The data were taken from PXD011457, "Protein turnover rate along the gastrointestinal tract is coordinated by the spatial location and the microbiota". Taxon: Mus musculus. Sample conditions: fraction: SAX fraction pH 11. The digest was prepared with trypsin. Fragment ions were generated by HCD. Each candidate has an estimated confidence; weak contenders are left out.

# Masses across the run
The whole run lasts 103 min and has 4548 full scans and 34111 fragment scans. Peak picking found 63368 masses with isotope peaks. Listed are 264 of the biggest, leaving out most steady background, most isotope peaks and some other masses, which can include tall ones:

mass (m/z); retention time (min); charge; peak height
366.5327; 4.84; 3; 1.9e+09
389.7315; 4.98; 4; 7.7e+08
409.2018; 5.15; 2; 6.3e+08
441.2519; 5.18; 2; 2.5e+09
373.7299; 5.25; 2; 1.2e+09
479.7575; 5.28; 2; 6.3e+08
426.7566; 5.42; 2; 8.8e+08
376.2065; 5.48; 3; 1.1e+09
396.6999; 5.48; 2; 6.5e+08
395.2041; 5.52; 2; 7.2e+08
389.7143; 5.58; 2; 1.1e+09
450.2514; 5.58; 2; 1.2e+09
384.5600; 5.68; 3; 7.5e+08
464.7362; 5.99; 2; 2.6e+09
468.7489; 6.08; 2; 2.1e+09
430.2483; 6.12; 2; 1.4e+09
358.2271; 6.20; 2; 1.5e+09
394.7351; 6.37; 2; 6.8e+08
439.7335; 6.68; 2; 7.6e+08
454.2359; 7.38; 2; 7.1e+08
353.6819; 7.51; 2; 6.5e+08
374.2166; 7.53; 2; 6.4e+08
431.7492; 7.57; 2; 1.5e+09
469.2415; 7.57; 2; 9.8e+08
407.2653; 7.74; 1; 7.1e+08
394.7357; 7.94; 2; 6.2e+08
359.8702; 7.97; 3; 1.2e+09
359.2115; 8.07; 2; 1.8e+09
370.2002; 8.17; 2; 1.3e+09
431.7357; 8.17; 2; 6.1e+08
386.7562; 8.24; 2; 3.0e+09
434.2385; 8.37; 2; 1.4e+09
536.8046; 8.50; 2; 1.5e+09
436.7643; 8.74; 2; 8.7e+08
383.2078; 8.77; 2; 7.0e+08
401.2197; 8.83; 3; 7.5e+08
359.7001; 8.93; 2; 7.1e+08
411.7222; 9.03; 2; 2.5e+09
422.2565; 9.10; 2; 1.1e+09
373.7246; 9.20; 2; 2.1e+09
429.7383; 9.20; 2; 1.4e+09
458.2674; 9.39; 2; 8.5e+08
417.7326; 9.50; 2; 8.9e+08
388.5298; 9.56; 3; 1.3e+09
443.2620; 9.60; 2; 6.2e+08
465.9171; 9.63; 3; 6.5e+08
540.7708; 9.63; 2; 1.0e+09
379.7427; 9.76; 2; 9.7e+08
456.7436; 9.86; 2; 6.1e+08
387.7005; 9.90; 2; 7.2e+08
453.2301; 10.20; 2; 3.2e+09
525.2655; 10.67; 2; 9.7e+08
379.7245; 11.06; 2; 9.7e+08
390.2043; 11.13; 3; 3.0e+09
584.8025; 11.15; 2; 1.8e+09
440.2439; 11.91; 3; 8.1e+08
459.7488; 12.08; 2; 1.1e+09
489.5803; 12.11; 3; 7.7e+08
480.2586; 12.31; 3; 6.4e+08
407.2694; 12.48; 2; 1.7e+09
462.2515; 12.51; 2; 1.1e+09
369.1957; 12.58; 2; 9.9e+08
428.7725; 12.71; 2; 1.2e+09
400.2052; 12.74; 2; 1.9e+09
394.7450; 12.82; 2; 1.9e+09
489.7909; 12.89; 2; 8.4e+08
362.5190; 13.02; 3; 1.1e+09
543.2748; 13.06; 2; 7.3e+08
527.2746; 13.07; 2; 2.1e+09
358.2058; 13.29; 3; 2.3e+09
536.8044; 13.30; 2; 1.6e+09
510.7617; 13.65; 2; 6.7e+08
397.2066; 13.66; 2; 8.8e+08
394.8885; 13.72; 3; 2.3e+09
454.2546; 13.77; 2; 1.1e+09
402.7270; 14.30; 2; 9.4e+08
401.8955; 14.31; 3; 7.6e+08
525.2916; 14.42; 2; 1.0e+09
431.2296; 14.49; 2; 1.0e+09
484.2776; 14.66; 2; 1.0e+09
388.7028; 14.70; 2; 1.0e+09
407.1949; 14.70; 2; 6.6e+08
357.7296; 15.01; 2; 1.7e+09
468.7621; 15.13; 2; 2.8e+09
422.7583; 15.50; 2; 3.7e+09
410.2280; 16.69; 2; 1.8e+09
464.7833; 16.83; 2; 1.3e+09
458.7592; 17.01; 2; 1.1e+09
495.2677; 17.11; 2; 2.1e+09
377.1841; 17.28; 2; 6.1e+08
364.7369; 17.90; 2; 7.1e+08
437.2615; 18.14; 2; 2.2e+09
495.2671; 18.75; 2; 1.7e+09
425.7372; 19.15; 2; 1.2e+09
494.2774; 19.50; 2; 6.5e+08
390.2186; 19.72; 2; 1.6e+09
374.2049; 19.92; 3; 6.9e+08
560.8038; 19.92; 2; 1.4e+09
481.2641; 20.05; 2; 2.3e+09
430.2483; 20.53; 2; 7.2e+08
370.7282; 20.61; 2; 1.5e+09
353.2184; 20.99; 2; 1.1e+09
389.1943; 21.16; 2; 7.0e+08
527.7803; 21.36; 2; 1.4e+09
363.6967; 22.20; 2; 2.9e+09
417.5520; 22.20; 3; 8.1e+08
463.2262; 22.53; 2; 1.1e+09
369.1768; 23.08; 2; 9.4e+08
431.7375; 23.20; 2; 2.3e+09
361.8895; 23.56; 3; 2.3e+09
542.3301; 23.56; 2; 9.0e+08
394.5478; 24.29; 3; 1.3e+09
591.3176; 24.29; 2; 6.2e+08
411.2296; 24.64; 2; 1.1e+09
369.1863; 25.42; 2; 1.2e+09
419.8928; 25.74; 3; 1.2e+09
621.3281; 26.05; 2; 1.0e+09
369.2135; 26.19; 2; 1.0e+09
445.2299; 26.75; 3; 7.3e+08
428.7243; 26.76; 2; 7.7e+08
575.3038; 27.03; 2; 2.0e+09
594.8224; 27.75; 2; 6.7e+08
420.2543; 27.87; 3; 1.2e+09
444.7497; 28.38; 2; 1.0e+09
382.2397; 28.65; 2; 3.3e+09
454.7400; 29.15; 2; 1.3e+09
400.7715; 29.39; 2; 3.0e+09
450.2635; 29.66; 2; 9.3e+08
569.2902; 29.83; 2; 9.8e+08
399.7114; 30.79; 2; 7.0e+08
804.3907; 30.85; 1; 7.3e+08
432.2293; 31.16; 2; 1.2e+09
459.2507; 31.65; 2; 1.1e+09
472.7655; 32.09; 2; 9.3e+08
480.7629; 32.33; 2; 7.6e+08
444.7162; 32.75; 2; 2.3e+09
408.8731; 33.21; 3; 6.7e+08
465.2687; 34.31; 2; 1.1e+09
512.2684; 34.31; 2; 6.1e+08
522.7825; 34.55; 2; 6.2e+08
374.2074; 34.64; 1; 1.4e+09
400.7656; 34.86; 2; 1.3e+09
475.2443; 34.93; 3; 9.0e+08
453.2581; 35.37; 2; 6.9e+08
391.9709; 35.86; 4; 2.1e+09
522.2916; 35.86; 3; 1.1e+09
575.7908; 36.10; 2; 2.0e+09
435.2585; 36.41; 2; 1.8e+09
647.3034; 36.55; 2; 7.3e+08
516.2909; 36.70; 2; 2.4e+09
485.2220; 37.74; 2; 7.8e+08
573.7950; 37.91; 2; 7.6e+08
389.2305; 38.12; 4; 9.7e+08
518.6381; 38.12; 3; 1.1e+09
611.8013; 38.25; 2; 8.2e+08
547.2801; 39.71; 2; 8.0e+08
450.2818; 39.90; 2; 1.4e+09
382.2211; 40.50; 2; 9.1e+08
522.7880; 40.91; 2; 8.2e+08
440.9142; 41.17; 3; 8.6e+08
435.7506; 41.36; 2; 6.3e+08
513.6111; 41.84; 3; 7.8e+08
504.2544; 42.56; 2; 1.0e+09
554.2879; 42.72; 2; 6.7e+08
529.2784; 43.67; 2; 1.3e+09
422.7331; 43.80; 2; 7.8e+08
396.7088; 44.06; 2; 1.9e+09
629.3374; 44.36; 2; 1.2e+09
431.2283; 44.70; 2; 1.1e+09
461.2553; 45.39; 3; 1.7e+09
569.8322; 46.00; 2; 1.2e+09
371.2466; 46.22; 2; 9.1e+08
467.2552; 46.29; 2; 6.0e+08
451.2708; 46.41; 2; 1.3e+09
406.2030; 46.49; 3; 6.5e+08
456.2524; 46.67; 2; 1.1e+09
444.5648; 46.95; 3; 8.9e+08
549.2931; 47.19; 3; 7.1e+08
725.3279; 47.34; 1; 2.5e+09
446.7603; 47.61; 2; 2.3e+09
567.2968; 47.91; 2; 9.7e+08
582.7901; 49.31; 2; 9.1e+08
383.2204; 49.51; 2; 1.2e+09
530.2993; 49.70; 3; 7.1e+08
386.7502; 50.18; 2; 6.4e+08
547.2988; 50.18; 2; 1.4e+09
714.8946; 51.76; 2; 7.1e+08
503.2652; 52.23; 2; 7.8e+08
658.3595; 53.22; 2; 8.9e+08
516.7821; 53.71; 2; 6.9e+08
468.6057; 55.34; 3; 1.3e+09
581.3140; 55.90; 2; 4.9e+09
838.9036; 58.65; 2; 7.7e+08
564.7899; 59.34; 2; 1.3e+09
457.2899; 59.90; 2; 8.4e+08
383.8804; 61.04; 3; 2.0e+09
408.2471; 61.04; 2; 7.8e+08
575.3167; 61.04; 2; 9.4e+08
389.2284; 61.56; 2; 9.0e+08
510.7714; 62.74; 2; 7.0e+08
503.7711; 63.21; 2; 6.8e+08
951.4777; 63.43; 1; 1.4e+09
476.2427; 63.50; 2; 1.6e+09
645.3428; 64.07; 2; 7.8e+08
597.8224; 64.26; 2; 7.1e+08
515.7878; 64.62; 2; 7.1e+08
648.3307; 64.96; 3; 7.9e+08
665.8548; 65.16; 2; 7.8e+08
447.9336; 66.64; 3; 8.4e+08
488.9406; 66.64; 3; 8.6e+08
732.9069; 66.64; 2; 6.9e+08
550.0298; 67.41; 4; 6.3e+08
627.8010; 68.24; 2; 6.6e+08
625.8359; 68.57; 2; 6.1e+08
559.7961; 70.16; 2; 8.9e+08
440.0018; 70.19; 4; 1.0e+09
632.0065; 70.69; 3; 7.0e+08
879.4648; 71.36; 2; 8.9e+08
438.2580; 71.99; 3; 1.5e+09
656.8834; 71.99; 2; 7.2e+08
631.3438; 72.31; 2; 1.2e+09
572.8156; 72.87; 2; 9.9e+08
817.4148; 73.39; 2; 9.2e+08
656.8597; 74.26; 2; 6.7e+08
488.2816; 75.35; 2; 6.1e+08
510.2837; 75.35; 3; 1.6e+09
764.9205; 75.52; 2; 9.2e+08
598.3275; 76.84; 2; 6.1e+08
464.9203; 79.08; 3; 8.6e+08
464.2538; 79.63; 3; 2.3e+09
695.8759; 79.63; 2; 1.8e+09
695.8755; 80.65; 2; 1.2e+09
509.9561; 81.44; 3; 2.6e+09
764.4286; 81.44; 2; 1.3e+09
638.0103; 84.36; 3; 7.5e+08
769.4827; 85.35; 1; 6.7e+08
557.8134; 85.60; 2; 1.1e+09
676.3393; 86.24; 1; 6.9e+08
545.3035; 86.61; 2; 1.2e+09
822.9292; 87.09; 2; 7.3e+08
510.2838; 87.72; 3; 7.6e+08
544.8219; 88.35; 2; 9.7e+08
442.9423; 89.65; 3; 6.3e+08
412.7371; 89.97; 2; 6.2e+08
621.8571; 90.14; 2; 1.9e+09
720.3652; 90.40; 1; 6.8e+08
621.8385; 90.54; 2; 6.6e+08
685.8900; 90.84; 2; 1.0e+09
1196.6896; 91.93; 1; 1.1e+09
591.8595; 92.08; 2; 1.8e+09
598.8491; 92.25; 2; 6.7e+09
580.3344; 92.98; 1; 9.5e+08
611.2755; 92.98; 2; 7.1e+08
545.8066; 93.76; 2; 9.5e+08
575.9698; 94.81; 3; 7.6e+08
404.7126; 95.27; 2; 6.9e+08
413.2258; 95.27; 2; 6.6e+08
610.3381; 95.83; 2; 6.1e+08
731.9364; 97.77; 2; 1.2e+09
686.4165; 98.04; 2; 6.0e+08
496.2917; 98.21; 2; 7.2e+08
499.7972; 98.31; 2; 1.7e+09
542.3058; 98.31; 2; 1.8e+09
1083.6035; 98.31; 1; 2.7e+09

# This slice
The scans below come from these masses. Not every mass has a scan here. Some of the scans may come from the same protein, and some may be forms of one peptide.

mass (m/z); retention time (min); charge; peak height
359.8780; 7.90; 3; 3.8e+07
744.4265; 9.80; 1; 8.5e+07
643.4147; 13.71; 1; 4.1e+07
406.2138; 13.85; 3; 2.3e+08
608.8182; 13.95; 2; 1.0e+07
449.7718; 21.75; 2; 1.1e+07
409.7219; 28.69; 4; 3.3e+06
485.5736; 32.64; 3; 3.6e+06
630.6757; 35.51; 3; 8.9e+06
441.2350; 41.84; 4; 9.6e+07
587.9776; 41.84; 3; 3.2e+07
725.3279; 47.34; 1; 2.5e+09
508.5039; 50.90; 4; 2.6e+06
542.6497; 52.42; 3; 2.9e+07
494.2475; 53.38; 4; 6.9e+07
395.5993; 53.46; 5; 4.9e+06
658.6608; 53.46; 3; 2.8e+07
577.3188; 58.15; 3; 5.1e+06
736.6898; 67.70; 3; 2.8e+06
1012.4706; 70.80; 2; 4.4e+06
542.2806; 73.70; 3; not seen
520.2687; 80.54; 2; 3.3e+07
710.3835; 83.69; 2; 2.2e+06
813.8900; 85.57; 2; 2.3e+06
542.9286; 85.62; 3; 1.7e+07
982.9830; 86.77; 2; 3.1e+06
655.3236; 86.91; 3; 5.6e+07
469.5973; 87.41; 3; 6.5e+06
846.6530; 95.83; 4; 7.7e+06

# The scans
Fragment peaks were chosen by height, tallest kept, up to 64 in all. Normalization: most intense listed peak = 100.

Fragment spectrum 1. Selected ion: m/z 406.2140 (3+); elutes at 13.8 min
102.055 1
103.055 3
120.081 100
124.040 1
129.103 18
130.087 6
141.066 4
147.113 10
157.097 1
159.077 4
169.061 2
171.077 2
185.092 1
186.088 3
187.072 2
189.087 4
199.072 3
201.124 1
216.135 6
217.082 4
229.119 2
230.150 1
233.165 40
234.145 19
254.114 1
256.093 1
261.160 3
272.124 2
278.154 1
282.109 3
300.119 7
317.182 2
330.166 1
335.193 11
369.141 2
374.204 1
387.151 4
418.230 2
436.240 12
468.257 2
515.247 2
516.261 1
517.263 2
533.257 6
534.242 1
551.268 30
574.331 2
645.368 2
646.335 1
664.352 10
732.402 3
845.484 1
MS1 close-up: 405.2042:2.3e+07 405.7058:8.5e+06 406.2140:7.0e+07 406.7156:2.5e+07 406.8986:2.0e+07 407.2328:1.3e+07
Identified fragments: Imm-E = 102.06, y1-H2O+ = 129.10, y1-NH3+ = 130.09, y1+ = 147.11, a2+ = 159.08, b2-H2O+ = 169.06, b2+ = 187.07, y2-NH3+ = 201.12, y5+ = 574.33, y6+ = 645.37, y7+ = 732.40, y8+ = 845.48
Peptide call: GEGQLSAAERAK (very likely, 90%)

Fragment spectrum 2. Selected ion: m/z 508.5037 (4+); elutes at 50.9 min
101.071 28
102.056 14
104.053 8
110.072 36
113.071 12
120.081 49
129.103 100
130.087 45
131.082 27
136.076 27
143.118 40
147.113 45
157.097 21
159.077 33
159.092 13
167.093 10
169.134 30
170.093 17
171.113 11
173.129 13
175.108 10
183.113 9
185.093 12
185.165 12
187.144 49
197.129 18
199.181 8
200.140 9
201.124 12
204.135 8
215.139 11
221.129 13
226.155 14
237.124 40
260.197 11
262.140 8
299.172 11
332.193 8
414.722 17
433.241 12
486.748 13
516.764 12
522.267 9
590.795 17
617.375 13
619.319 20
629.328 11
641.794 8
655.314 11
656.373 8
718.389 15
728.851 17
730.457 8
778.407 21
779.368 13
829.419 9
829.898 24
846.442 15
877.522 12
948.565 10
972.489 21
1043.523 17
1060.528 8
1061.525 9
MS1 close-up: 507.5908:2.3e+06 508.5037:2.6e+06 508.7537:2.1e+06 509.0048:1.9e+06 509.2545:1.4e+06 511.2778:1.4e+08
Identified fragments: Imm-E = 102.06, Imm-M = 104.05, Imm-H = 110.07, Imm-F = 120.08, y1-H2O+ = 129.10, y1-NH3+ = 130.09, a2+ = 131.08, y1+ = 147.11, b2+ = 159.08, y7++ = 486.75, y8++ = 522.27, y9++ = 590.80, y10++ = 655.31, y11++ = 728.85, y6+ = 778.41, y12++ = 779.37, y13++ = 829.90, y7+ = 972.49, y8+ = 1043.52
Peptide call: TGTITTFEHAH(+57.02)NMRVMK (very likely, 90%)

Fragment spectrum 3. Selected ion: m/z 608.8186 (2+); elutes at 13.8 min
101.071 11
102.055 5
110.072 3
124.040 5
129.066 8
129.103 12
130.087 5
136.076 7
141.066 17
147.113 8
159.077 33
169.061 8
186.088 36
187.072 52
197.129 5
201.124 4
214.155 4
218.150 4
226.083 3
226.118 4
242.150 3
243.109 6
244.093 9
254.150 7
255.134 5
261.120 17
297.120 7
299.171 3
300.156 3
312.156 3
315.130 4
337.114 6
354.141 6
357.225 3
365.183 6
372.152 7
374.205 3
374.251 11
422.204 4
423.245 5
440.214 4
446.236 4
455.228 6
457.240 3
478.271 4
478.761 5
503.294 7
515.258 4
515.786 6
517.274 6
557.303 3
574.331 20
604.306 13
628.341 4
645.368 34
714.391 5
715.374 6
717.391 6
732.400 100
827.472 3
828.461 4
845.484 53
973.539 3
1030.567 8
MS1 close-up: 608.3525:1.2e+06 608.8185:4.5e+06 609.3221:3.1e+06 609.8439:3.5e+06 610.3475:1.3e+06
The same neutral mass as scan 1, at another charge and at about the same time. Shared peaks include that scan's b2+, y1+, y5+, y6+, y7+ and y8+.
Identified fragments: Imm-Q = 101.07, Imm-E = 102.06, y1-H2O+ = 129.10, y1-NH3+ = 130.09, y1+ = 147.11, a2+ = 159.08, b2-H2O+ = 169.06, internal GQ = 186.09, b2+ = 187.07, y2-NH3+ = 201.12, internal QL-CO = 214.16, y2+ = 218.15, b3-H2O+ = 226.08, internal QL = 242.15, b3+ = 244.09, internal EGQ-H2O = 297.12, internal GQL = 299.17, internal EGQ = 315.13, b4-H2O+ = 354.14, y3-NH3+ = 357.23, b4+ = 372.15, y3+ = 374.25, y8++ = 423.25, y9-H2O++ = 478.27, y9-NH3++ = 478.76, y4+ = 503.29, y10++ = 515.79, y5-NH3+ = 557.30, y5+ = 574.33, y6-NH3+ = 628.34, y6+ = 645.37, y7-H2O+ = 714.39, y7-NH3+ = 715.37, y7+ = 732.40, y8-H2O+ = 827.47, y8-NH3+ = 828.46, y8+ = 845.48, y9+ = 973.54, y10+ = 1030.57
Peptide call: GEGQLSAAERAK (near certain, 99%)

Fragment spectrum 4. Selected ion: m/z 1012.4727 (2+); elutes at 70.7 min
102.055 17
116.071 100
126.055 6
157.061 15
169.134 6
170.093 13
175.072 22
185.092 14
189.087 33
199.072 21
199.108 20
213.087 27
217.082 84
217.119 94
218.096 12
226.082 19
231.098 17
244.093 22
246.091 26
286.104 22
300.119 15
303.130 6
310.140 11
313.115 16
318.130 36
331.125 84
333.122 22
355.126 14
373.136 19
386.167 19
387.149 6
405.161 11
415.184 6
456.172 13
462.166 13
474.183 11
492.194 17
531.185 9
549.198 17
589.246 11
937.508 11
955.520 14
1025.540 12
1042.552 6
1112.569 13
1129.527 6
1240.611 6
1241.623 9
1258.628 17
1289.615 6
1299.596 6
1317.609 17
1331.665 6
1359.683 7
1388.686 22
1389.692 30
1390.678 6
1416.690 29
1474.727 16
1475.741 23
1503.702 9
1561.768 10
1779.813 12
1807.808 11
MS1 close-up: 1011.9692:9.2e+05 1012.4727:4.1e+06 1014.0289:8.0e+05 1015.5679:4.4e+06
Identified fragments: Imm-E = 102.06, y1+ = 116.07, internal SS-H2O = 157.06, internal SS = 175.07, internal SP = 185.09, a2+ = 189.09, b2-H2O+ = 199.07, y2-H2O+ = 199.11, internal ET-H2O = 213.09, b2+ = 217.08, y2+ = 217.12, internal NM-CO = 218.10, internal EN-H2O = 226.08, internal ET = 231.10, internal EN = 244.09, internal NM = 246.09, internal SET-H2O = 300.12, a3+ = 303.13, b3-H2O+ = 313.12, internal SET = 318.13, b3+ = 331.13, internal NMS = 333.12, internal SSET = 405.16, y4-H2O+ = 415.18, b4+ = 462.17, b5-H2O+ = 531.19, b5+ = 549.20, y6-H2O+ = 589.25, b10+ = 1129.53, a12+ = 1289.62, b12-H2O+ = 1299.60, b12+ = 1317.61, y13-H2O+ = 1359.68, a13+ = 1388.69, a13+ M+1 = 1389.69, b13+ = 1416.69, y14+ = 1474.73, y14+ M+1 = 1475.74, b14+ = 1503.70, y15+ = 1561.77
Peptide call: SENMSPVLRDSTVSSSETP via the M+1 peak (near certain, 99%)

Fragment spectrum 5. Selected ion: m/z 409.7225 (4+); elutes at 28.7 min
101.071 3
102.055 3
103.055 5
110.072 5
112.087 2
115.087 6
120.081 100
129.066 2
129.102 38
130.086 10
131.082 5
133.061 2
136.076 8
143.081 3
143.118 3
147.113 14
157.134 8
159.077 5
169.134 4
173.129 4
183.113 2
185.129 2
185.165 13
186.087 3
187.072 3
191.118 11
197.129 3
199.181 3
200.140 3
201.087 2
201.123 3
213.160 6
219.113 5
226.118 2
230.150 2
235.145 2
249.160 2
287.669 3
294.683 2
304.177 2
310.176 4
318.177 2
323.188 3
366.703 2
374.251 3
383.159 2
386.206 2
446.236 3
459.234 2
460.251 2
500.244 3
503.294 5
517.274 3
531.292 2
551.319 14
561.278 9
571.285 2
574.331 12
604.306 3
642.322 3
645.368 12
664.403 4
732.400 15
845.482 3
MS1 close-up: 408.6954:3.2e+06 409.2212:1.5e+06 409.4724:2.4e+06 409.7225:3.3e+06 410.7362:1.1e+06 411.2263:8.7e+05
Identified fragments: Imm-Q = 101.07, Imm-E = 102.06, Imm-R-NH3 = 112.09, internal AA-CO = 115.09, Imm-F = 120.08, y1-H2O+ = 129.10, y1-NH3+ = 130.09, internal SA-CO = 131.08, internal AA = 143.08, y1+ = 147.11, internal SA = 159.08, internal GQ = 186.09, internal GE = 187.07, a2+ = 191.12, y2-H2O+ = 200.14, internal AE = 201.09, y2-NH3+ = 201.12, b2+ = 219.11, y5++ = 287.67, y6++ = 323.19, y7++ = 366.70, y3+ = 374.25, internal AKGE = 386.21, y4+ = 503.29, y5+ = 574.33, b6+ = 604.31, y6+ = 645.37, y7+ = 732.40, y8+ = 845.48
Peptide call: FAAKGEGQLSAAERAK via the M+2 peak (near certain, 99%)

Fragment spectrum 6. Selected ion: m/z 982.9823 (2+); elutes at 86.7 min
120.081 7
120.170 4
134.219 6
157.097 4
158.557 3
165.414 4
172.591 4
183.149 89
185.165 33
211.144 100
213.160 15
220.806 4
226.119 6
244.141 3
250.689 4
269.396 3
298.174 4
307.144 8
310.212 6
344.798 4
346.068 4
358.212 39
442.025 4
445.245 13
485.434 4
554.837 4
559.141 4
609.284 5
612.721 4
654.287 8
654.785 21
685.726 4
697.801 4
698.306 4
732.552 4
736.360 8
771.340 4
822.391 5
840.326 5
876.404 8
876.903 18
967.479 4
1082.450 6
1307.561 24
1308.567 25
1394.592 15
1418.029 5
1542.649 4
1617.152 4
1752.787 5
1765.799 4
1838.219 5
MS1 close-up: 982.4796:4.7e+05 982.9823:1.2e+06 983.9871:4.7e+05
Identified fragments: Imm-F = 120.08, a2+ = 185.17, b2+ = 213.16, y2+ = 307.14, b3+ = 310.21, internal PLF = 358.21, internal PLFS = 445.25, y10++ = 654.29, y10++ M+1 = 654.79, y11++ = 697.80, y11++ M+1 = 698.31, y5+ = 736.36, y12++ = 771.34, y14++ = 876.40, y14++ M+1 = 876.90, y8+ = 1082.45, y10+ = 1307.56, y10+ M+1 = 1308.57, y11+ = 1394.59
Peptide call: VIPLFSPQC(+57.02)GEC(+57.02)RIC(+57.02)K via the M+1 peak (near certain, 99%)

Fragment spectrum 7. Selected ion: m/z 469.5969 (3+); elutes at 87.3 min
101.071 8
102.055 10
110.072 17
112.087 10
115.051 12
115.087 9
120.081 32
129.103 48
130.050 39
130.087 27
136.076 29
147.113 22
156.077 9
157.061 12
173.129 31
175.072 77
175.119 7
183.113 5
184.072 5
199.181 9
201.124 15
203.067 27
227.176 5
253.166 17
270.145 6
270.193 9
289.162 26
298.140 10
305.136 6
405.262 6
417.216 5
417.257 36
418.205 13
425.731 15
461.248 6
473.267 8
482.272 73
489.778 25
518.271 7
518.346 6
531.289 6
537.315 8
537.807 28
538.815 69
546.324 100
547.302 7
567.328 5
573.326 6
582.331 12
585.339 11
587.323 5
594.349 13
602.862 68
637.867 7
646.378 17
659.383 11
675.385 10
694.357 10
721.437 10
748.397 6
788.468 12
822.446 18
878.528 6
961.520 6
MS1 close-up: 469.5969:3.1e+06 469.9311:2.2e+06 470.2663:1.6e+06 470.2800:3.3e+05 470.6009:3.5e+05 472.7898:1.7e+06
Identified fragments: Imm-E = 102.06, Imm-R-NH3 = 112.09, y1-H2O+ = 129.10, y1-NH3+ = 130.09, Imm-Y = 136.08, y1+ = 147.11, internal SL-CO = 173.13, a2+ = 175.07, internal SL-H2O = 183.11, internal LL-CO = 199.18, internal SL = 201.12, b2+ = 203.07, internal LL = 227.18, internal LR = 270.19, b3-H2O+ = 298.14, y3+ = 417.26, y7++ = 489.78, y8-H2O++ = 537.32, y8-NH3++ = 537.81, y8++ = 546.32, b5-H2O+ = 567.33, b5+ = 585.34, y9-NH3++ = 594.35, y9++ = 602.86, y10-NH3++ = 637.87, y10++ = 646.38, y5+ = 659.38, b6+ = 748.40, y6+ = 822.45, y7-NH3+ = 961.52
Peptide call: DSLLRYLENRK (near certain, 99%)

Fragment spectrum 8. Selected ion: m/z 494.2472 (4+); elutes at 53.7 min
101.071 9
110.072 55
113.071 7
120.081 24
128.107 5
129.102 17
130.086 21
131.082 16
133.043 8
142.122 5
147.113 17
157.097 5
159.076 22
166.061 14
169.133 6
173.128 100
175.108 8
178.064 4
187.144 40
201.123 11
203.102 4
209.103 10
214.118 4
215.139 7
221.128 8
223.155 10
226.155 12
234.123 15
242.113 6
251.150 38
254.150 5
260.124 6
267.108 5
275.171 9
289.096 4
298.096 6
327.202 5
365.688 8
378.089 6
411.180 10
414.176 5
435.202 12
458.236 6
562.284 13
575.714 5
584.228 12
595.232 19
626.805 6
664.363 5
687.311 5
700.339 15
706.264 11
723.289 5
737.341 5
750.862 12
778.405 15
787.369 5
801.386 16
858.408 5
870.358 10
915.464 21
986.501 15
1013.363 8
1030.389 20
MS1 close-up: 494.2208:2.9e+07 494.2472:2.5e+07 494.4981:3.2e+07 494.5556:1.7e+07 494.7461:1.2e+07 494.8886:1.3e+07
Relative to scan 2, this peptide measures about 57.03 Da lighter. The peaks in common include that scan's b2+, y1+ and y6+. Moved by the same mass, divided by the ion's charge: scan 2's y7+ to 915.46, y7++ to 458.24, y8+ to 986.50, y9++ to 562.28, y10++ to 626.81.
Identified fragments: Imm-H = 110.07, Imm-F = 120.08, y1-H2O+ = 129.10, y1-NH3+ = 130.09, a2+ = 131.08, y1+ = 147.11, b2+ = 159.08, b3-H2O+ = 242.11, b3+ = 260.12, internal FEH = 414.18, y7++ = 458.24, y9++ = 562.28, y10++ = 626.81, y5+ = 664.36, y11++ = 700.34, y12++ = 750.86, y6+ = 778.41, y13++ = 801.39, y7+ = 915.46, y8+ = 986.50
Peptide call: TGTITTFEHAHNMRVMK (near certain, 99%)

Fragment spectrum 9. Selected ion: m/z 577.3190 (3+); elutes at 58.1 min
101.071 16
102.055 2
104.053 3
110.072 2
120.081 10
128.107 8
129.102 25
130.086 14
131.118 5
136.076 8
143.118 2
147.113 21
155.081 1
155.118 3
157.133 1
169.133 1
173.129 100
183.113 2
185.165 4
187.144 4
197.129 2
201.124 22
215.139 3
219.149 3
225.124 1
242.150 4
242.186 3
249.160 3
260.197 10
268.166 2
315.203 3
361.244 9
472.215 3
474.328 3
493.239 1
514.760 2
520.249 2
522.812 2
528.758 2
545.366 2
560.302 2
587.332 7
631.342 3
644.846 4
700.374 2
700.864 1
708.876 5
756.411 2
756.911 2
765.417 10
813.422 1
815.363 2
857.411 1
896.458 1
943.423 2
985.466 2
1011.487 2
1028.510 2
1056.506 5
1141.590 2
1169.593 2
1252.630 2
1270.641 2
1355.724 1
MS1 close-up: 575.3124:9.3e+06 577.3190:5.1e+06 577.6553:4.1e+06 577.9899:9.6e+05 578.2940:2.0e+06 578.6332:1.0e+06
Identified fragments: Imm-Q = 101.07, Imm-E = 102.06, y1-H2O+ = 129.10, y1-NH3+ = 130.09, y1+ = 147.11, a2+ = 173.13, b2-H2O+ = 183.11, internal LT-CO = 187.14, internal LT-H2O = 197.13, b2+ = 201.12, internal LT = 215.14, internal LQ = 242.15, y2-H2O+ = 242.19, y2+ = 260.20, y3+ = 361.24, y4+ = 474.33, y9++ = 522.81, y5+ = 545.37, y10++ = 587.33, y11++ = 644.85, y12++ = 708.88, y13-H2O++ = 756.41, y13-NH3++ = 756.91, y13++ = 765.42
Peptide call: TVLQDERQSQALTLK (near certain, 99%)

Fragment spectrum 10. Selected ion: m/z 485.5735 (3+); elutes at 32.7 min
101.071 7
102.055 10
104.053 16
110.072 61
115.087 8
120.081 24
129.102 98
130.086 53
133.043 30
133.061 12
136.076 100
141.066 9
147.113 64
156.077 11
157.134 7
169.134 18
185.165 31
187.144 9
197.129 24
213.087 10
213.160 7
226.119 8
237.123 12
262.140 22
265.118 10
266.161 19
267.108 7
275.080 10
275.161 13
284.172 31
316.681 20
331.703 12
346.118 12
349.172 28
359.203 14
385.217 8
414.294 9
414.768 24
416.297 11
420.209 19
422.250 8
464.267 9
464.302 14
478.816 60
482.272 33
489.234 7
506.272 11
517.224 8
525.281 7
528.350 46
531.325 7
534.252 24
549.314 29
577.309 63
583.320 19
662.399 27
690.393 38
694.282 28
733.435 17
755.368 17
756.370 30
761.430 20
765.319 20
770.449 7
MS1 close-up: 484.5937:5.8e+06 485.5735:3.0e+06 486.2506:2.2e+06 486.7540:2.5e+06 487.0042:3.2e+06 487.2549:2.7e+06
Identified fragments: Imm-F = 120.08, y1-H2O+ = 129.10, y1-NH3+ = 130.09, Imm-C(cam) = 133.04, y1+ = 147.11, y2+ = 262.14, internal AC(+57.02)N = 346.12, y3+ = 349.17, b3+ = 359.20, y4+ = 420.21, b4+ = 506.27, y5-NH3+ = 517.22, y5+ = 534.25, a5+ = 549.31, b5+ = 577.31, a6+ = 662.40, b6+ = 690.39, y6+ = 694.28, a7+ = 733.44, b7+ = 761.43, y7+ = 765.32
Peptide call: TTRFALAC(+57.02)NASDK (near certain, 99%)

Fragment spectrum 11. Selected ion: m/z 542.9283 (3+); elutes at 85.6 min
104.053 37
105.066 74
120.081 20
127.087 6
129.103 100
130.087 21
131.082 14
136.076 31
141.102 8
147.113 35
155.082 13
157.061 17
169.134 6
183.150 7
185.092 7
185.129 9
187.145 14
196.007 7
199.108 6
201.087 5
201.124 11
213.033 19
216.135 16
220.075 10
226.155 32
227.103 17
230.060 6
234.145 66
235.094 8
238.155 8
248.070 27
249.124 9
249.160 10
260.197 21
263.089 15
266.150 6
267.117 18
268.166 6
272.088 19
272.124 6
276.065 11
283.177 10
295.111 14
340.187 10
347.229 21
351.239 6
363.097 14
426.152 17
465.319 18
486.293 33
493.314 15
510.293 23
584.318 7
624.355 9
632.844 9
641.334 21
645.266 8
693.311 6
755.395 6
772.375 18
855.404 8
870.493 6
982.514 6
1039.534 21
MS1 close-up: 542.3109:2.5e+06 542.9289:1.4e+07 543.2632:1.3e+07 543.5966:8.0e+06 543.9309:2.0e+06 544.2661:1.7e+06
Identified fragments: Imm-M = 104.05, y1-H2O+ = 129.10, y1-NH3+ = 130.09, Imm-Y = 136.08, y1+ = 147.11, y2-H2O+ = 216.14, a2+ = 220.08, b2-H2O+ = 230.06, y2+ = 234.15, b2+ = 248.07, internal GPL = 268.17, internal PKG = 283.18, y3+ = 347.23, b3+ = 363.10, internal MMY = 426.15, internal PKGPL = 493.31, y4+ = 510.29, y10++ = 584.32, internal PKGPLM = 624.36, y11++ = 632.84, y5+ = 641.33, b6+ = 645.27, y6+ = 772.38, b8+ = 855.40, y8+ = 982.51, y9+ = 1039.53
Peptide call: SC(+57.02)DPKGPLMMYISK (near certain, 99%)

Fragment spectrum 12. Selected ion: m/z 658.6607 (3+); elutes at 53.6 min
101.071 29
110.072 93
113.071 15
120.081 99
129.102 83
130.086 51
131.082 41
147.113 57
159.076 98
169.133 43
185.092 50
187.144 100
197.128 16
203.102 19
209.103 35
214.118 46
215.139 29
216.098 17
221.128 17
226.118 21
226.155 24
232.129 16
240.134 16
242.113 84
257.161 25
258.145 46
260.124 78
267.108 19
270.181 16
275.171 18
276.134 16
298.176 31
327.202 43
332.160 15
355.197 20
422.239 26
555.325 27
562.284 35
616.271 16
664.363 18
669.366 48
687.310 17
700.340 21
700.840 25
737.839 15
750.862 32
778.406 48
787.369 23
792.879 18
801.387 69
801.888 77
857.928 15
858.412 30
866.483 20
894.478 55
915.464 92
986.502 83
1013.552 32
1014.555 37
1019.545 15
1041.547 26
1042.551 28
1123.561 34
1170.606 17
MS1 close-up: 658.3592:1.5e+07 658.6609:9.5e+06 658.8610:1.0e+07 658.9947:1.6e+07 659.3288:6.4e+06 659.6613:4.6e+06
The same neutral mass as scan 8, in a different charge state and at about the same time. Shared peaks include that scan's y5+, y6+, y7+, y8+, y9++, y11++, y12++ and y13++.
Identified fragments: Imm-H = 110.07, Imm-F = 120.08, y1-H2O+ = 129.10, y1-NH3+ = 130.09, a2+ = 131.08, y1+ = 147.11, b2+ = 159.08, internal TT-H2O = 185.09, internal TI-CO = 187.14, internal TI-H2O = 197.13, internal TT = 203.10, internal HA = 209.10, internal TI = 215.14, a3+ = 232.13, b3-H2O+ = 242.11, b3+ = 260.12, internal EH = 267.11, b4-H2O+ = 355.20, y9++ = 562.28, y5+ = 664.36, y11++ = 700.34, y11++ M+1 = 700.84, y12++ = 750.86, y6+ = 778.41, y13-NH3++ = 792.88, y13++ = 801.39, y13++ M+1 = 801.89, y14++ = 857.93, y7+ = 915.46, y8+ = 986.50, y9+ = 1123.56
Peptide call: TGTITTFEHAHNMRVMK (near certain, 99%)

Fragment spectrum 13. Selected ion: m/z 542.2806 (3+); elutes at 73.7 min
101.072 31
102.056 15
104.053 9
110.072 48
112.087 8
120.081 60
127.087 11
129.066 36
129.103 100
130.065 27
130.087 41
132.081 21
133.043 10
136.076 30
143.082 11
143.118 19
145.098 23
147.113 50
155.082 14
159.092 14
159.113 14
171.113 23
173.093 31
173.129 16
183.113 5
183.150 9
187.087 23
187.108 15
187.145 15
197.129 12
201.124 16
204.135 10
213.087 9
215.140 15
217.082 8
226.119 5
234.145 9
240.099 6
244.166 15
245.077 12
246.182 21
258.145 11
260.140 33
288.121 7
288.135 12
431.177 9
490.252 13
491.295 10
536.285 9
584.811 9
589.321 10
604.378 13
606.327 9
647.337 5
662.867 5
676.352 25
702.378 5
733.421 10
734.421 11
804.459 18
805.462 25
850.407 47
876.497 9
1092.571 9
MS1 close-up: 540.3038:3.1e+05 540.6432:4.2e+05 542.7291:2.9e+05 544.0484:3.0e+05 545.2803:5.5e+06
Identified fragments: Imm-E = 102.06, Imm-R-NH3 = 112.09, y1-H2O+ = 129.10, y1-NH3+ = 130.09, y1+ = 147.11, Imm-W = 159.09, y2+ = 234.15, a2+ = 260.14, b2+ = 288.14, y4+ = 491.30, y5+ = 604.38, y6+ = 733.42, y6+ M+1 = 734.42, y7+ = 804.46, y7+ M+1 = 805.46
Peptide call: TWTAADTAAEITRSK via the M+3 peak (near certain, 98%)
Probably co-isolated: GGIRYSTDVSVDEVK [z=3] - y2+ = 246.18, y4+ = 490.25, y5+ = 589.32, y6+ = 676.35, b8+ = 850.41

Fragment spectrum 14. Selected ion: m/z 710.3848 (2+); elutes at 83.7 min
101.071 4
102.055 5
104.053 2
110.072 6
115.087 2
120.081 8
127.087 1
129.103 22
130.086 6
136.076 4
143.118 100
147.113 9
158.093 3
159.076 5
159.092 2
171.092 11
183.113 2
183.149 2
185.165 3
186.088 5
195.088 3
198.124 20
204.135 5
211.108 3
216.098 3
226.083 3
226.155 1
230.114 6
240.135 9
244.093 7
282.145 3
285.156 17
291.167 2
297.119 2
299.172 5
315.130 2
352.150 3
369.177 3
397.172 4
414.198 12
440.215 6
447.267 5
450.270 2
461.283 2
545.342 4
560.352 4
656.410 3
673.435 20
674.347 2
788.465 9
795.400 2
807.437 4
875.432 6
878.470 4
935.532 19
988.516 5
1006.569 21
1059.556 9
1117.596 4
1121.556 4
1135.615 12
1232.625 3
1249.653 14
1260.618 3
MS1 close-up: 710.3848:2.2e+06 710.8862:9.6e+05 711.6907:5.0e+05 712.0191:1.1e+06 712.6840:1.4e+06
Identified fragments: Imm-E = 102.06, Imm-F = 120.08, y1-H2O+ = 129.10, y1-NH3+ = 130.09, a1+ = 143.12, y1+ = 147.11, y2+ = 204.14, internal NE-CO = 216.10, internal NE-H2O = 226.08, internal NE = 244.09, b2+ = 285.16, y3+ = 291.17, internal NEA-H2O = 297.12, internal NEA = 315.13, b3-NH3+ = 397.17, b3+ = 414.20, y4+ = 447.27, y5+ = 560.35, y6-NH3+ = 656.41, y6+ = 673.44, y7+ = 788.47, y8+ = 935.53, y9+ = 1006.57, y10-H2O+ = 1117.60, y10+ = 1135.62, y11-NH3+ = 1232.63, y11+ = 1249.65
Peptide call: (+57.02)-INEAFDLLRSGK (very likely, 85%)

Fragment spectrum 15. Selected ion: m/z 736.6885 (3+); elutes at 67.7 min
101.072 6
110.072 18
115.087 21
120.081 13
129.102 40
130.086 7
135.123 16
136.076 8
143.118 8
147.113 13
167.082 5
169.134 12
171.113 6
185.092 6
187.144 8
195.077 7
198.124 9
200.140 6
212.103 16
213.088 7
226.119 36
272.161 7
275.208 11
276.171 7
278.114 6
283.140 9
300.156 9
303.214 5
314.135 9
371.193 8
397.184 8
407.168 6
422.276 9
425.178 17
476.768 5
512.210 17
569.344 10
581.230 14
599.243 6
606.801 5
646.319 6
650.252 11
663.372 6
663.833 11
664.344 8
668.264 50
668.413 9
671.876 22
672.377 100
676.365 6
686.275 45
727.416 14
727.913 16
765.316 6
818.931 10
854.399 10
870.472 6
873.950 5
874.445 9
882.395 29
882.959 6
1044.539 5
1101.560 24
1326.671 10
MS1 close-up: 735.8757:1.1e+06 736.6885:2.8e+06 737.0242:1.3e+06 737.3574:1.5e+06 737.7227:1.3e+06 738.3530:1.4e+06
Identified fragments: Imm-Q = 101.07, Imm-H = 110.07, Imm-F = 120.08, y1-H2O+ = 129.10, y1-NH3+ = 130.09, y1+ = 147.11, y2+ = 275.21, internal PQG = 283.14, internal SSPV = 371.19, a4+ = 397.18, b4-H2O+ = 407.17, y3+ = 422.28, b4+ = 425.18, b5+ = 512.21, y4+ = 569.34, b6-H2O+ = 581.23, b6+ = 599.24, y11-NH3++ = 606.80, y12++ = 663.83, b7-H2O+ = 668.26, y5+ = 668.41, b7+ = 686.28, b8-H2O+ = 765.32, a9+ = 854.40, y7+ = 870.47, b9+ = 882.40, y9+ = 1044.54, y10+ = 1101.56, y12+ = 1326.67
Peptide call: (+42.01)-ASSHSSSPVPQGSSSDVFFKK (near certain, 99%)

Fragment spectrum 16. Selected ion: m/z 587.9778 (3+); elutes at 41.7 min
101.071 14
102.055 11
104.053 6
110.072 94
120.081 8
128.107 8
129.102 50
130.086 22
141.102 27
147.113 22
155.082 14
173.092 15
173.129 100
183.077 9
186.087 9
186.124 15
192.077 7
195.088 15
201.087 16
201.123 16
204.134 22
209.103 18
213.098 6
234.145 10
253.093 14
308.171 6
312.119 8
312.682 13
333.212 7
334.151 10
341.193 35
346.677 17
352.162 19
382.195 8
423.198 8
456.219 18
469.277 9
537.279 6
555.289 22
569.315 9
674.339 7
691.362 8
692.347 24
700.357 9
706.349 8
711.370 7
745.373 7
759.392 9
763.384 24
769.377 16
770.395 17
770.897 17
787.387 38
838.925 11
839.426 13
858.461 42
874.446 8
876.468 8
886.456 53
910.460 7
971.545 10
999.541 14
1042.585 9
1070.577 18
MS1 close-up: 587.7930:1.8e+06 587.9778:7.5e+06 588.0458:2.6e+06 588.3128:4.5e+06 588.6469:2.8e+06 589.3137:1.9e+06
Identified fragments: Imm-M = 104.05, Imm-H = 110.07, y1-H2O+ = 129.10, y1-NH3+ = 130.09, y1+ = 147.11, b2+ = 186.09, y2-H2O+ = 186.12, internal HG = 195.09, y2+ = 204.13, internal AH = 209.10, internal DH = 253.09, internal AHV = 308.17, y3+ = 341.19, y6++ = 346.68, internal HVD = 352.16, y7++ = 382.20, internal AHVD = 423.20, y4+ = 456.22, y5-H2O+ = 537.28, y5+ = 555.29, b5+ = 569.32, y6-H2O+ = 674.34, y6+ = 692.35, b6+ = 700.36, b13++ = 711.37, y7-H2O+ = 745.37, a7+ = 759.39, y7+ = 763.38, b7-H2O+ = 769.38, b14-H2O++ = 770.90, b7+ = 787.39, y8-H2O+ = 858.46, y8+ = 876.47, b8+ = 886.46, a9+ = 971.55, b9+ = 999.54, a10+ = 1042.59, b10+ = 1070.58
Peptide call: ANIRNMSVIAHVDHGK (near certain, 99%)

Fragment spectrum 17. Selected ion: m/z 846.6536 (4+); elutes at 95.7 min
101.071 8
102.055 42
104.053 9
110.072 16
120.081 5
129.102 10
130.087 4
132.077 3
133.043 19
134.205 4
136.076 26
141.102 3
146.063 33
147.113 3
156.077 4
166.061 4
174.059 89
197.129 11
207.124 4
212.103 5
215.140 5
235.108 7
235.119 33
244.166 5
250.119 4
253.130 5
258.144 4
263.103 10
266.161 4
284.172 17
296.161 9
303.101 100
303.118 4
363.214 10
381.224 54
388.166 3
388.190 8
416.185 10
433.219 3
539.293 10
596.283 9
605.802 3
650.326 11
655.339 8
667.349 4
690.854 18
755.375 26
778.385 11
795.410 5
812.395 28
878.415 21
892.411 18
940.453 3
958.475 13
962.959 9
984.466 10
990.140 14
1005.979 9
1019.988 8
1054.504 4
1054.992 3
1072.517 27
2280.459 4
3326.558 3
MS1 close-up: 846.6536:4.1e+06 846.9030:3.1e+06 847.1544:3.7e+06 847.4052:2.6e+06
Identified fragments: Imm-Q = 101.07, Imm-E = 102.06, Imm-M = 104.05, Imm-H = 110.07, y1-H2O+ = 129.10, y1-NH3+ = 130.09, Imm-C(cam) = 133.04, Imm-Y = 136.08, a1+ = 146.06, y1+ = 147.11, b1+ = 174.06, internal PH-CO = 207.12, internal YA = 235.11, internal PH = 235.12, internal ASV = 258.14, y2-H2O+ = 266.16, y2+ = 284.17, internal PPT = 296.16, b2+ = 303.10, y3-H2O+ = 363.21, y3+ = 381.22, internal NC(+57.02)I = 388.17, a3+ = 388.19, b3+ = 416.19, internal PPTH = 433.22, y5+ = 539.29, internal PPTHY = 596.28, y6-NH3+ = 650.33, y6+ = 667.35, y7-NH3+ = 778.39, y7+ = 795.41, y8+ = 958.48, b18++ = 962.96, y27+++ = 990.14, b19++ = 1019.99, y9-H2O+ = 1054.50, y9+ = 1072.52
Peptide call: (+42.01)-MEIPPTHYAASRAASVAENC(+57.02)INYQQGTPHK (very likely, 90%)

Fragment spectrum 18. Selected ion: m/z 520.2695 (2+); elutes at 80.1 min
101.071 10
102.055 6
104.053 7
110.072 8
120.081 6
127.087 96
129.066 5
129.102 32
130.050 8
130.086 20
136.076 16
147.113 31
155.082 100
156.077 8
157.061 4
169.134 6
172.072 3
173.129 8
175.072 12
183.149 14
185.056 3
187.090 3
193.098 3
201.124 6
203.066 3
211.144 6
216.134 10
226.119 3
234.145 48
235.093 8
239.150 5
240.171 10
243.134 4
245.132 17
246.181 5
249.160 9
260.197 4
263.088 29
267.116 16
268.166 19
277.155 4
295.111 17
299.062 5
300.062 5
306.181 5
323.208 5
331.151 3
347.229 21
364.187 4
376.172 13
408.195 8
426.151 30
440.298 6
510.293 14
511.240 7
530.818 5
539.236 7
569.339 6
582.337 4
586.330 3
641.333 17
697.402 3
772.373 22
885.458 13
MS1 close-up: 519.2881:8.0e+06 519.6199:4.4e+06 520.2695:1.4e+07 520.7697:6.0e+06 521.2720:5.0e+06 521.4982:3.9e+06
Against scan 11, the neutral mass is about 587.24 Da lighter. The peaks in common include scan 11's y1+, y2+, y3+, y4+, y5+ and y6+. Moved by the same mass: that scan's b8+ to 268.17 (b3+ here).
Identified fragments: Imm-M = 104.05, a2+ = 127.09, y1-H2O+ = 129.10, y1-NH3+ = 130.09, Imm-Y = 136.08, y1+ = 147.11, b2+ = 155.08, internal IS-CO = 173.13, internal PL-CO = 183.15, internal IS = 201.12, internal PL = 211.14, y2-H2O+ = 216.13, y2+ = 234.15, internal MM-CO = 235.09, a3+ = 240.17, internal LM = 245.13, internal YI-CO = 249.16, internal MM = 263.09, internal MY-CO = 267.12, b3+ = 268.17, internal YI = 277.16, internal MY = 295.11, y3+ = 347.23, internal YIS = 364.19, internal LMM = 376.17, internal MYI = 408.20, internal MMY = 426.15, y4+ = 510.29, internal LMMY = 539.24, y5+ = 641.33, y6+ = 772.37, y7+ = 885.46
Peptide call: GPLMMYISK (near certain, 99%)

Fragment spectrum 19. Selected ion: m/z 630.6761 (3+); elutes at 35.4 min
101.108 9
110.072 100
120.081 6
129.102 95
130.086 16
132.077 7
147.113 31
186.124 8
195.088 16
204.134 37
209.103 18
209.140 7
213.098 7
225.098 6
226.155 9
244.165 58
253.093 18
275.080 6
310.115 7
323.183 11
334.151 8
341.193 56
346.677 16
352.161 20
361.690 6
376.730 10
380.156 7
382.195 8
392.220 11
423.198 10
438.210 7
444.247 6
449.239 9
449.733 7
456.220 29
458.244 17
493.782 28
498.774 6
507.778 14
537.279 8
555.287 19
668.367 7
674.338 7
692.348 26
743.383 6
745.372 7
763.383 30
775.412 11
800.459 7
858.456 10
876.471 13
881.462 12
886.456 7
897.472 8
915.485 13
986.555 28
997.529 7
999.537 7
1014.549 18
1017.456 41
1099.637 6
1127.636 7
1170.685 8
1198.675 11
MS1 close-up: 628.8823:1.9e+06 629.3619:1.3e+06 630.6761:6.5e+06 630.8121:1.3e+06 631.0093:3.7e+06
Against scan 16, this peptide measures about 128.09 Da heavier. The peaks in common include that scan's y3+, y4+, y5+, y6+, y6++, y7+, y7++ and y8+. Moved by the same mass, divided by the ion's charge: that scan's b7+ to 915.49 (b8+ here), b8+ to 1014.55 (b9+ here), b9+ to 1127.64 (b10+ here), b10+ to 1198.68 (b11+ here), b13++ to 775.41 (b14++ here).
Identified fragments: a1+ = 101.11, Imm-H = 110.07, y1-H2O+ = 129.10, y1-NH3+ = 130.09, y1+ = 147.11, y2-H2O+ = 186.12, internal HG = 195.09, y2+ = 204.13, internal AH = 209.10, internal DH-CO = 225.10, internal DH = 253.09, internal DHG = 310.12, y3-H2O+ = 323.18, y3+ = 341.19, y6++ = 346.68, internal HVD = 352.16, y7++ = 382.20, internal AHVD = 423.20, y4-H2O+ = 438.21, b8-H2O++ = 449.24, b8-NH3++ = 449.73, y4+ = 456.22, b8++ = 458.24, b9-H2O++ = 498.77, b9++ = 507.78, y5-H2O+ = 537.28, y5+ = 555.29, b12++ = 668.37, y6-H2O+ = 674.34, y6+ = 692.35, y7-H2O+ = 745.37, y7+ = 763.38, b14++ = 775.41, y8-H2O+ = 858.46, y8+ = 876.47, y16++ = 881.46, b8-H2O+ = 897.47, b8+ = 915.49, a9+ = 986.56, b9-NH3+ = 997.53, b9+ = 1014.55, a10+ = 1099.64, b10+ = 1127.64, a11+ = 1170.69, b11+ = 1198.68
Peptide call: KANIRNMSVIAHVDHGK (near certain, 99%)

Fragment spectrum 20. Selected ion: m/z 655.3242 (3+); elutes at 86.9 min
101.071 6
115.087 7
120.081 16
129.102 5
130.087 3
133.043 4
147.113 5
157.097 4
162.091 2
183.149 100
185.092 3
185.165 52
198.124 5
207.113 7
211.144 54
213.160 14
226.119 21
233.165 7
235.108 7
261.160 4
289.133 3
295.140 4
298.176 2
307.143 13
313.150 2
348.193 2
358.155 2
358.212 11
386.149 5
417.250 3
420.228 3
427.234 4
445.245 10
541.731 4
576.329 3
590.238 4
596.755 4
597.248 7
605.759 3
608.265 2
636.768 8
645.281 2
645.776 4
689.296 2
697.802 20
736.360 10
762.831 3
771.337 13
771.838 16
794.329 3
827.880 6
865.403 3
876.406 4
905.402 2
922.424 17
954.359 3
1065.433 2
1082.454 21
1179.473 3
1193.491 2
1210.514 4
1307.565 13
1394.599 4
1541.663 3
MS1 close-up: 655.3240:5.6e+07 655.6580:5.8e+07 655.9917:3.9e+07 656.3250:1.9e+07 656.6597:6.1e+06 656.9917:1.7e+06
Identified fragments: Imm-Q = 101.07, Imm-F = 120.08, y1-H2O+ = 129.10, y1-NH3+ = 130.09, Imm-C(cam) = 133.04, y1+ = 147.11, internal SP-CO = 157.10, internal IP-CO = 183.15, internal SP = 185.09, a2+ = 185.17, internal PQ-CO = 198.12, internal FS-CO = 207.11, internal IP = 211.14, b2+ = 213.16, internal PQ = 226.12, internal LF-CO = 233.17, internal FS = 235.11, internal LF = 261.16, y2-H2O+ = 289.13, internal SPQ-H2O = 295.14, y2+ = 307.14, internal SPQ = 313.15, internal LFS = 348.19, internal PLF = 358.21, internal PQC(+57.02) = 386.15, y3+ = 420.23, internal PLFS = 445.25, y8++ = 541.73, y4+ = 576.33, y9-H2O++ = 596.76, y9-NH3++ = 597.25, y9++ = 605.76, y10-H2O++ = 645.28, y10-NH3++ = 645.78, y11++ = 697.80, y5+ = 736.36, y12-NH3++ = 762.83, y12++ = 771.34, y12++ M+1 = 771.84, y13++ = 827.88, y6+ = 865.40, y14++ = 876.41, y7-NH3+ = 905.40, y7+ = 922.42, y8-NH3+ = 1065.43, y8+ = 1082.45, y9-NH3+ = 1193.49, y9+ = 1210.51, y10+ = 1307.57, y11+ = 1394.60, y12+ = 1541.66
Peptide call: VIPLFSPQC(+57.02)GEC(+57.02)RIC(+57.02)K (near certain, 99%)

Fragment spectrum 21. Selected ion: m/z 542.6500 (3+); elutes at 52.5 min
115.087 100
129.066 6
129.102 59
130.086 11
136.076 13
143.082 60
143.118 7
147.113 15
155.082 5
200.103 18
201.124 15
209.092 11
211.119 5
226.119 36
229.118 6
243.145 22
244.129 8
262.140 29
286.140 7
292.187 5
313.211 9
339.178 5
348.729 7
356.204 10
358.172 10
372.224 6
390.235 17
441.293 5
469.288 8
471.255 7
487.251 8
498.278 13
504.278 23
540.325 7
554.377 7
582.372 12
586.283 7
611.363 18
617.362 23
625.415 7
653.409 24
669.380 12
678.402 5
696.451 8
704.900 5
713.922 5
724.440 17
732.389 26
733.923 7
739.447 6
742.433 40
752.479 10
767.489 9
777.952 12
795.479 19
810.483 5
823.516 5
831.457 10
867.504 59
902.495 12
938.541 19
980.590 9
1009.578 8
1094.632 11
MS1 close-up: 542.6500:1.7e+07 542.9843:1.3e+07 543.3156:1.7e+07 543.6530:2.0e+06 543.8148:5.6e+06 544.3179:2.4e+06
Identified fragments: a2+ = 115.09, internal AG = 129.07, y1-H2O+ = 129.10, y1-NH3+ = 130.09, b2+ = 143.08, y1+ = 147.11, b3+ = 200.10, internal DI-CO = 201.12, internal DI = 229.12, internal NK = 243.15, y2-H2O+ = 244.13, y2+ = 262.14, internal AVD = 286.14, internal GAAR = 356.20, internal NKD = 358.17, y3-H2O+ = 372.22, y3+ = 390.24, internal DINK = 471.26, y4-NH3+ = 487.25, b6+ = 498.28, y4+ = 504.28, b7+ = 611.36, y5+ = 617.36, y12++ = 678.40, a8+ = 696.45, y13++ = 713.92, b8+ = 724.44, y6+ = 732.39, y14-NH3++ = 733.92, y14++ = 742.43, a9+ = 767.49, y15++ = 777.95, b9+ = 795.48, y7+ = 831.46, y8+ = 902.50, b11+ = 1009.58
Peptide call: AAGAARIIAVDINKDK (near certain, 99%)

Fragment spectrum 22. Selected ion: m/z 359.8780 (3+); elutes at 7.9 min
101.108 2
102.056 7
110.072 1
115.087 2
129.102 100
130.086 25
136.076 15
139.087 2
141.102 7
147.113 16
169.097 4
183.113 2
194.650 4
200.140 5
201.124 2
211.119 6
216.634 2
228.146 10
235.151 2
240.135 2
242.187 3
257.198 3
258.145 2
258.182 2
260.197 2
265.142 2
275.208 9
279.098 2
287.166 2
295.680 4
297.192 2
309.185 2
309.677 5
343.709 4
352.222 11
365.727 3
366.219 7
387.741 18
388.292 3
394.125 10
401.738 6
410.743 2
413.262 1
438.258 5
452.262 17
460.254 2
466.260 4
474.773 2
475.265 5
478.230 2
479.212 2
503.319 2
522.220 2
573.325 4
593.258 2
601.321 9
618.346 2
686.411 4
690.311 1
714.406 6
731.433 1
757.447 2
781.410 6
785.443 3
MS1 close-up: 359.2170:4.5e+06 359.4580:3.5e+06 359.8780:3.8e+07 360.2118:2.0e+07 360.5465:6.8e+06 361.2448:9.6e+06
Identified fragments: Imm-K = 101.11, Imm-E = 102.06, y1-H2O+ = 129.10, y1-NH3+ = 130.09, Imm-Y = 136.08, y1+ = 147.11, b2-NH3+ = 211.12, b2+ = 228.15, y2-H2O+ = 258.15, b5++ = 309.68, b6++ = 366.22, b7++ = 401.74, b4-NH3+ = 438.26, b8++ = 466.26, b5-NH3+ = 601.32, b5+ = 618.35, b6-NH3+ = 714.41, b6+ = 731.43, b7-NH3+ = 785.44
Peptide call: ARARYLAEK (near certain, 99%)

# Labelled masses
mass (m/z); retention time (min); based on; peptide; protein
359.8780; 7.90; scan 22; ARARYLAEK; Eef2
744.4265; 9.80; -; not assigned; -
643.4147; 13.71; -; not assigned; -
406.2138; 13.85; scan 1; GEGQLSAAERAK; Eef2
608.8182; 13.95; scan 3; GEGQLSAAERAK; Eef2
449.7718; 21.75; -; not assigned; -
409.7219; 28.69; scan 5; FAAKGEGQLSAAERAK via the M+2 peak; Eef2
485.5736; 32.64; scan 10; TTRFALAC(+57.02)NASDK; Rfc2
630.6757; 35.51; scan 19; KANIRNMSVIAHVDHGK; Eef2
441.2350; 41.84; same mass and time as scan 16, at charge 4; ANIRNMSVIAHVDHGK; Eef2
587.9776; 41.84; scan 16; ANIRNMSVIAHVDHGK; Eef2
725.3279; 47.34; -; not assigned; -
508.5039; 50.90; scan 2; TGTITTFEHAH(+57.02)NMRVMK; Eef2
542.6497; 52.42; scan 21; AAGAARIIAVDINKDK; Adh1
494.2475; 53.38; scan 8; TGTITTFEHAHNMRVMK; Eef2
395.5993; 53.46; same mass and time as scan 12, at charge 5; TGTITTFEHAHNMRVMK; Eef2
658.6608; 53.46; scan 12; TGTITTFEHAHNMRVMK; Eef2
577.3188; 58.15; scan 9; TVLQDERQSQALTLK; Nup188
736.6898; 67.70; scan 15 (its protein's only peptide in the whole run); (+42.01)-ASSHSSSPVPQGSSSDVFFKK; Vps54 (rests on one peptide)
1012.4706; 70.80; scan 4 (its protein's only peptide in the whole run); SENMSPVLRDSTVSSSETP via the M+1 peak; Fadd (rests on one peptide)
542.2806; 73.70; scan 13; TWTAADTAAEITRSK via the M+3 peak; H2-T3
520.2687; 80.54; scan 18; GPLMMYISK; Eef2
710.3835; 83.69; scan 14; (+57.02)-INEAFDLLRSGK; Adh1
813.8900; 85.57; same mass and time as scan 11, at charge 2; SC(+57.02)DPKGPLMMYISK; Eef2
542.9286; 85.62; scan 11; SC(+57.02)DPKGPLMMYISK; Eef2
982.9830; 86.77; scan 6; VIPLFSPQC(+57.02)GEC(+57.02)RIC(+57.02)K via the M+1 peak; Adh1
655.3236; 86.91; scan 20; VIPLFSPQC(+57.02)GEC(+57.02)RIC(+57.02)K; Adh1
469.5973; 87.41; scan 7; DSLLRYLENRK; H2-T3
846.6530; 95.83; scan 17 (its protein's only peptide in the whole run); (+42.01)-MEIPPTHYAASRAASVAENC(+57.02)INYQQGTPHK; Lxn (rests on one peptide)

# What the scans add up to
- Scans 1, 2, 3, 5, 8, 11, 12, 16, 18, 19 and 22: 8 peptides of Elongation factor 2 (Eef2, P58252). These scans cover residues 16-32, 236-251, 387-400, 482-498 and 630-638 of its 858 residues.
- Scans 6, 14, 20 and 21: 3 peptides of Alcohol dehydrogenase 1 (Adh1, P00329). These scans cover residues 90-105, 214-229 and 356-367 of its 375 residues.
- Scans 7 and 13: 2 peptides of H-2 class I histocompatibility antigen, TLA(B) alpha chain (H2-T3, P14432). These scans cover residues 158-172 and 192-202 of its 384 residues.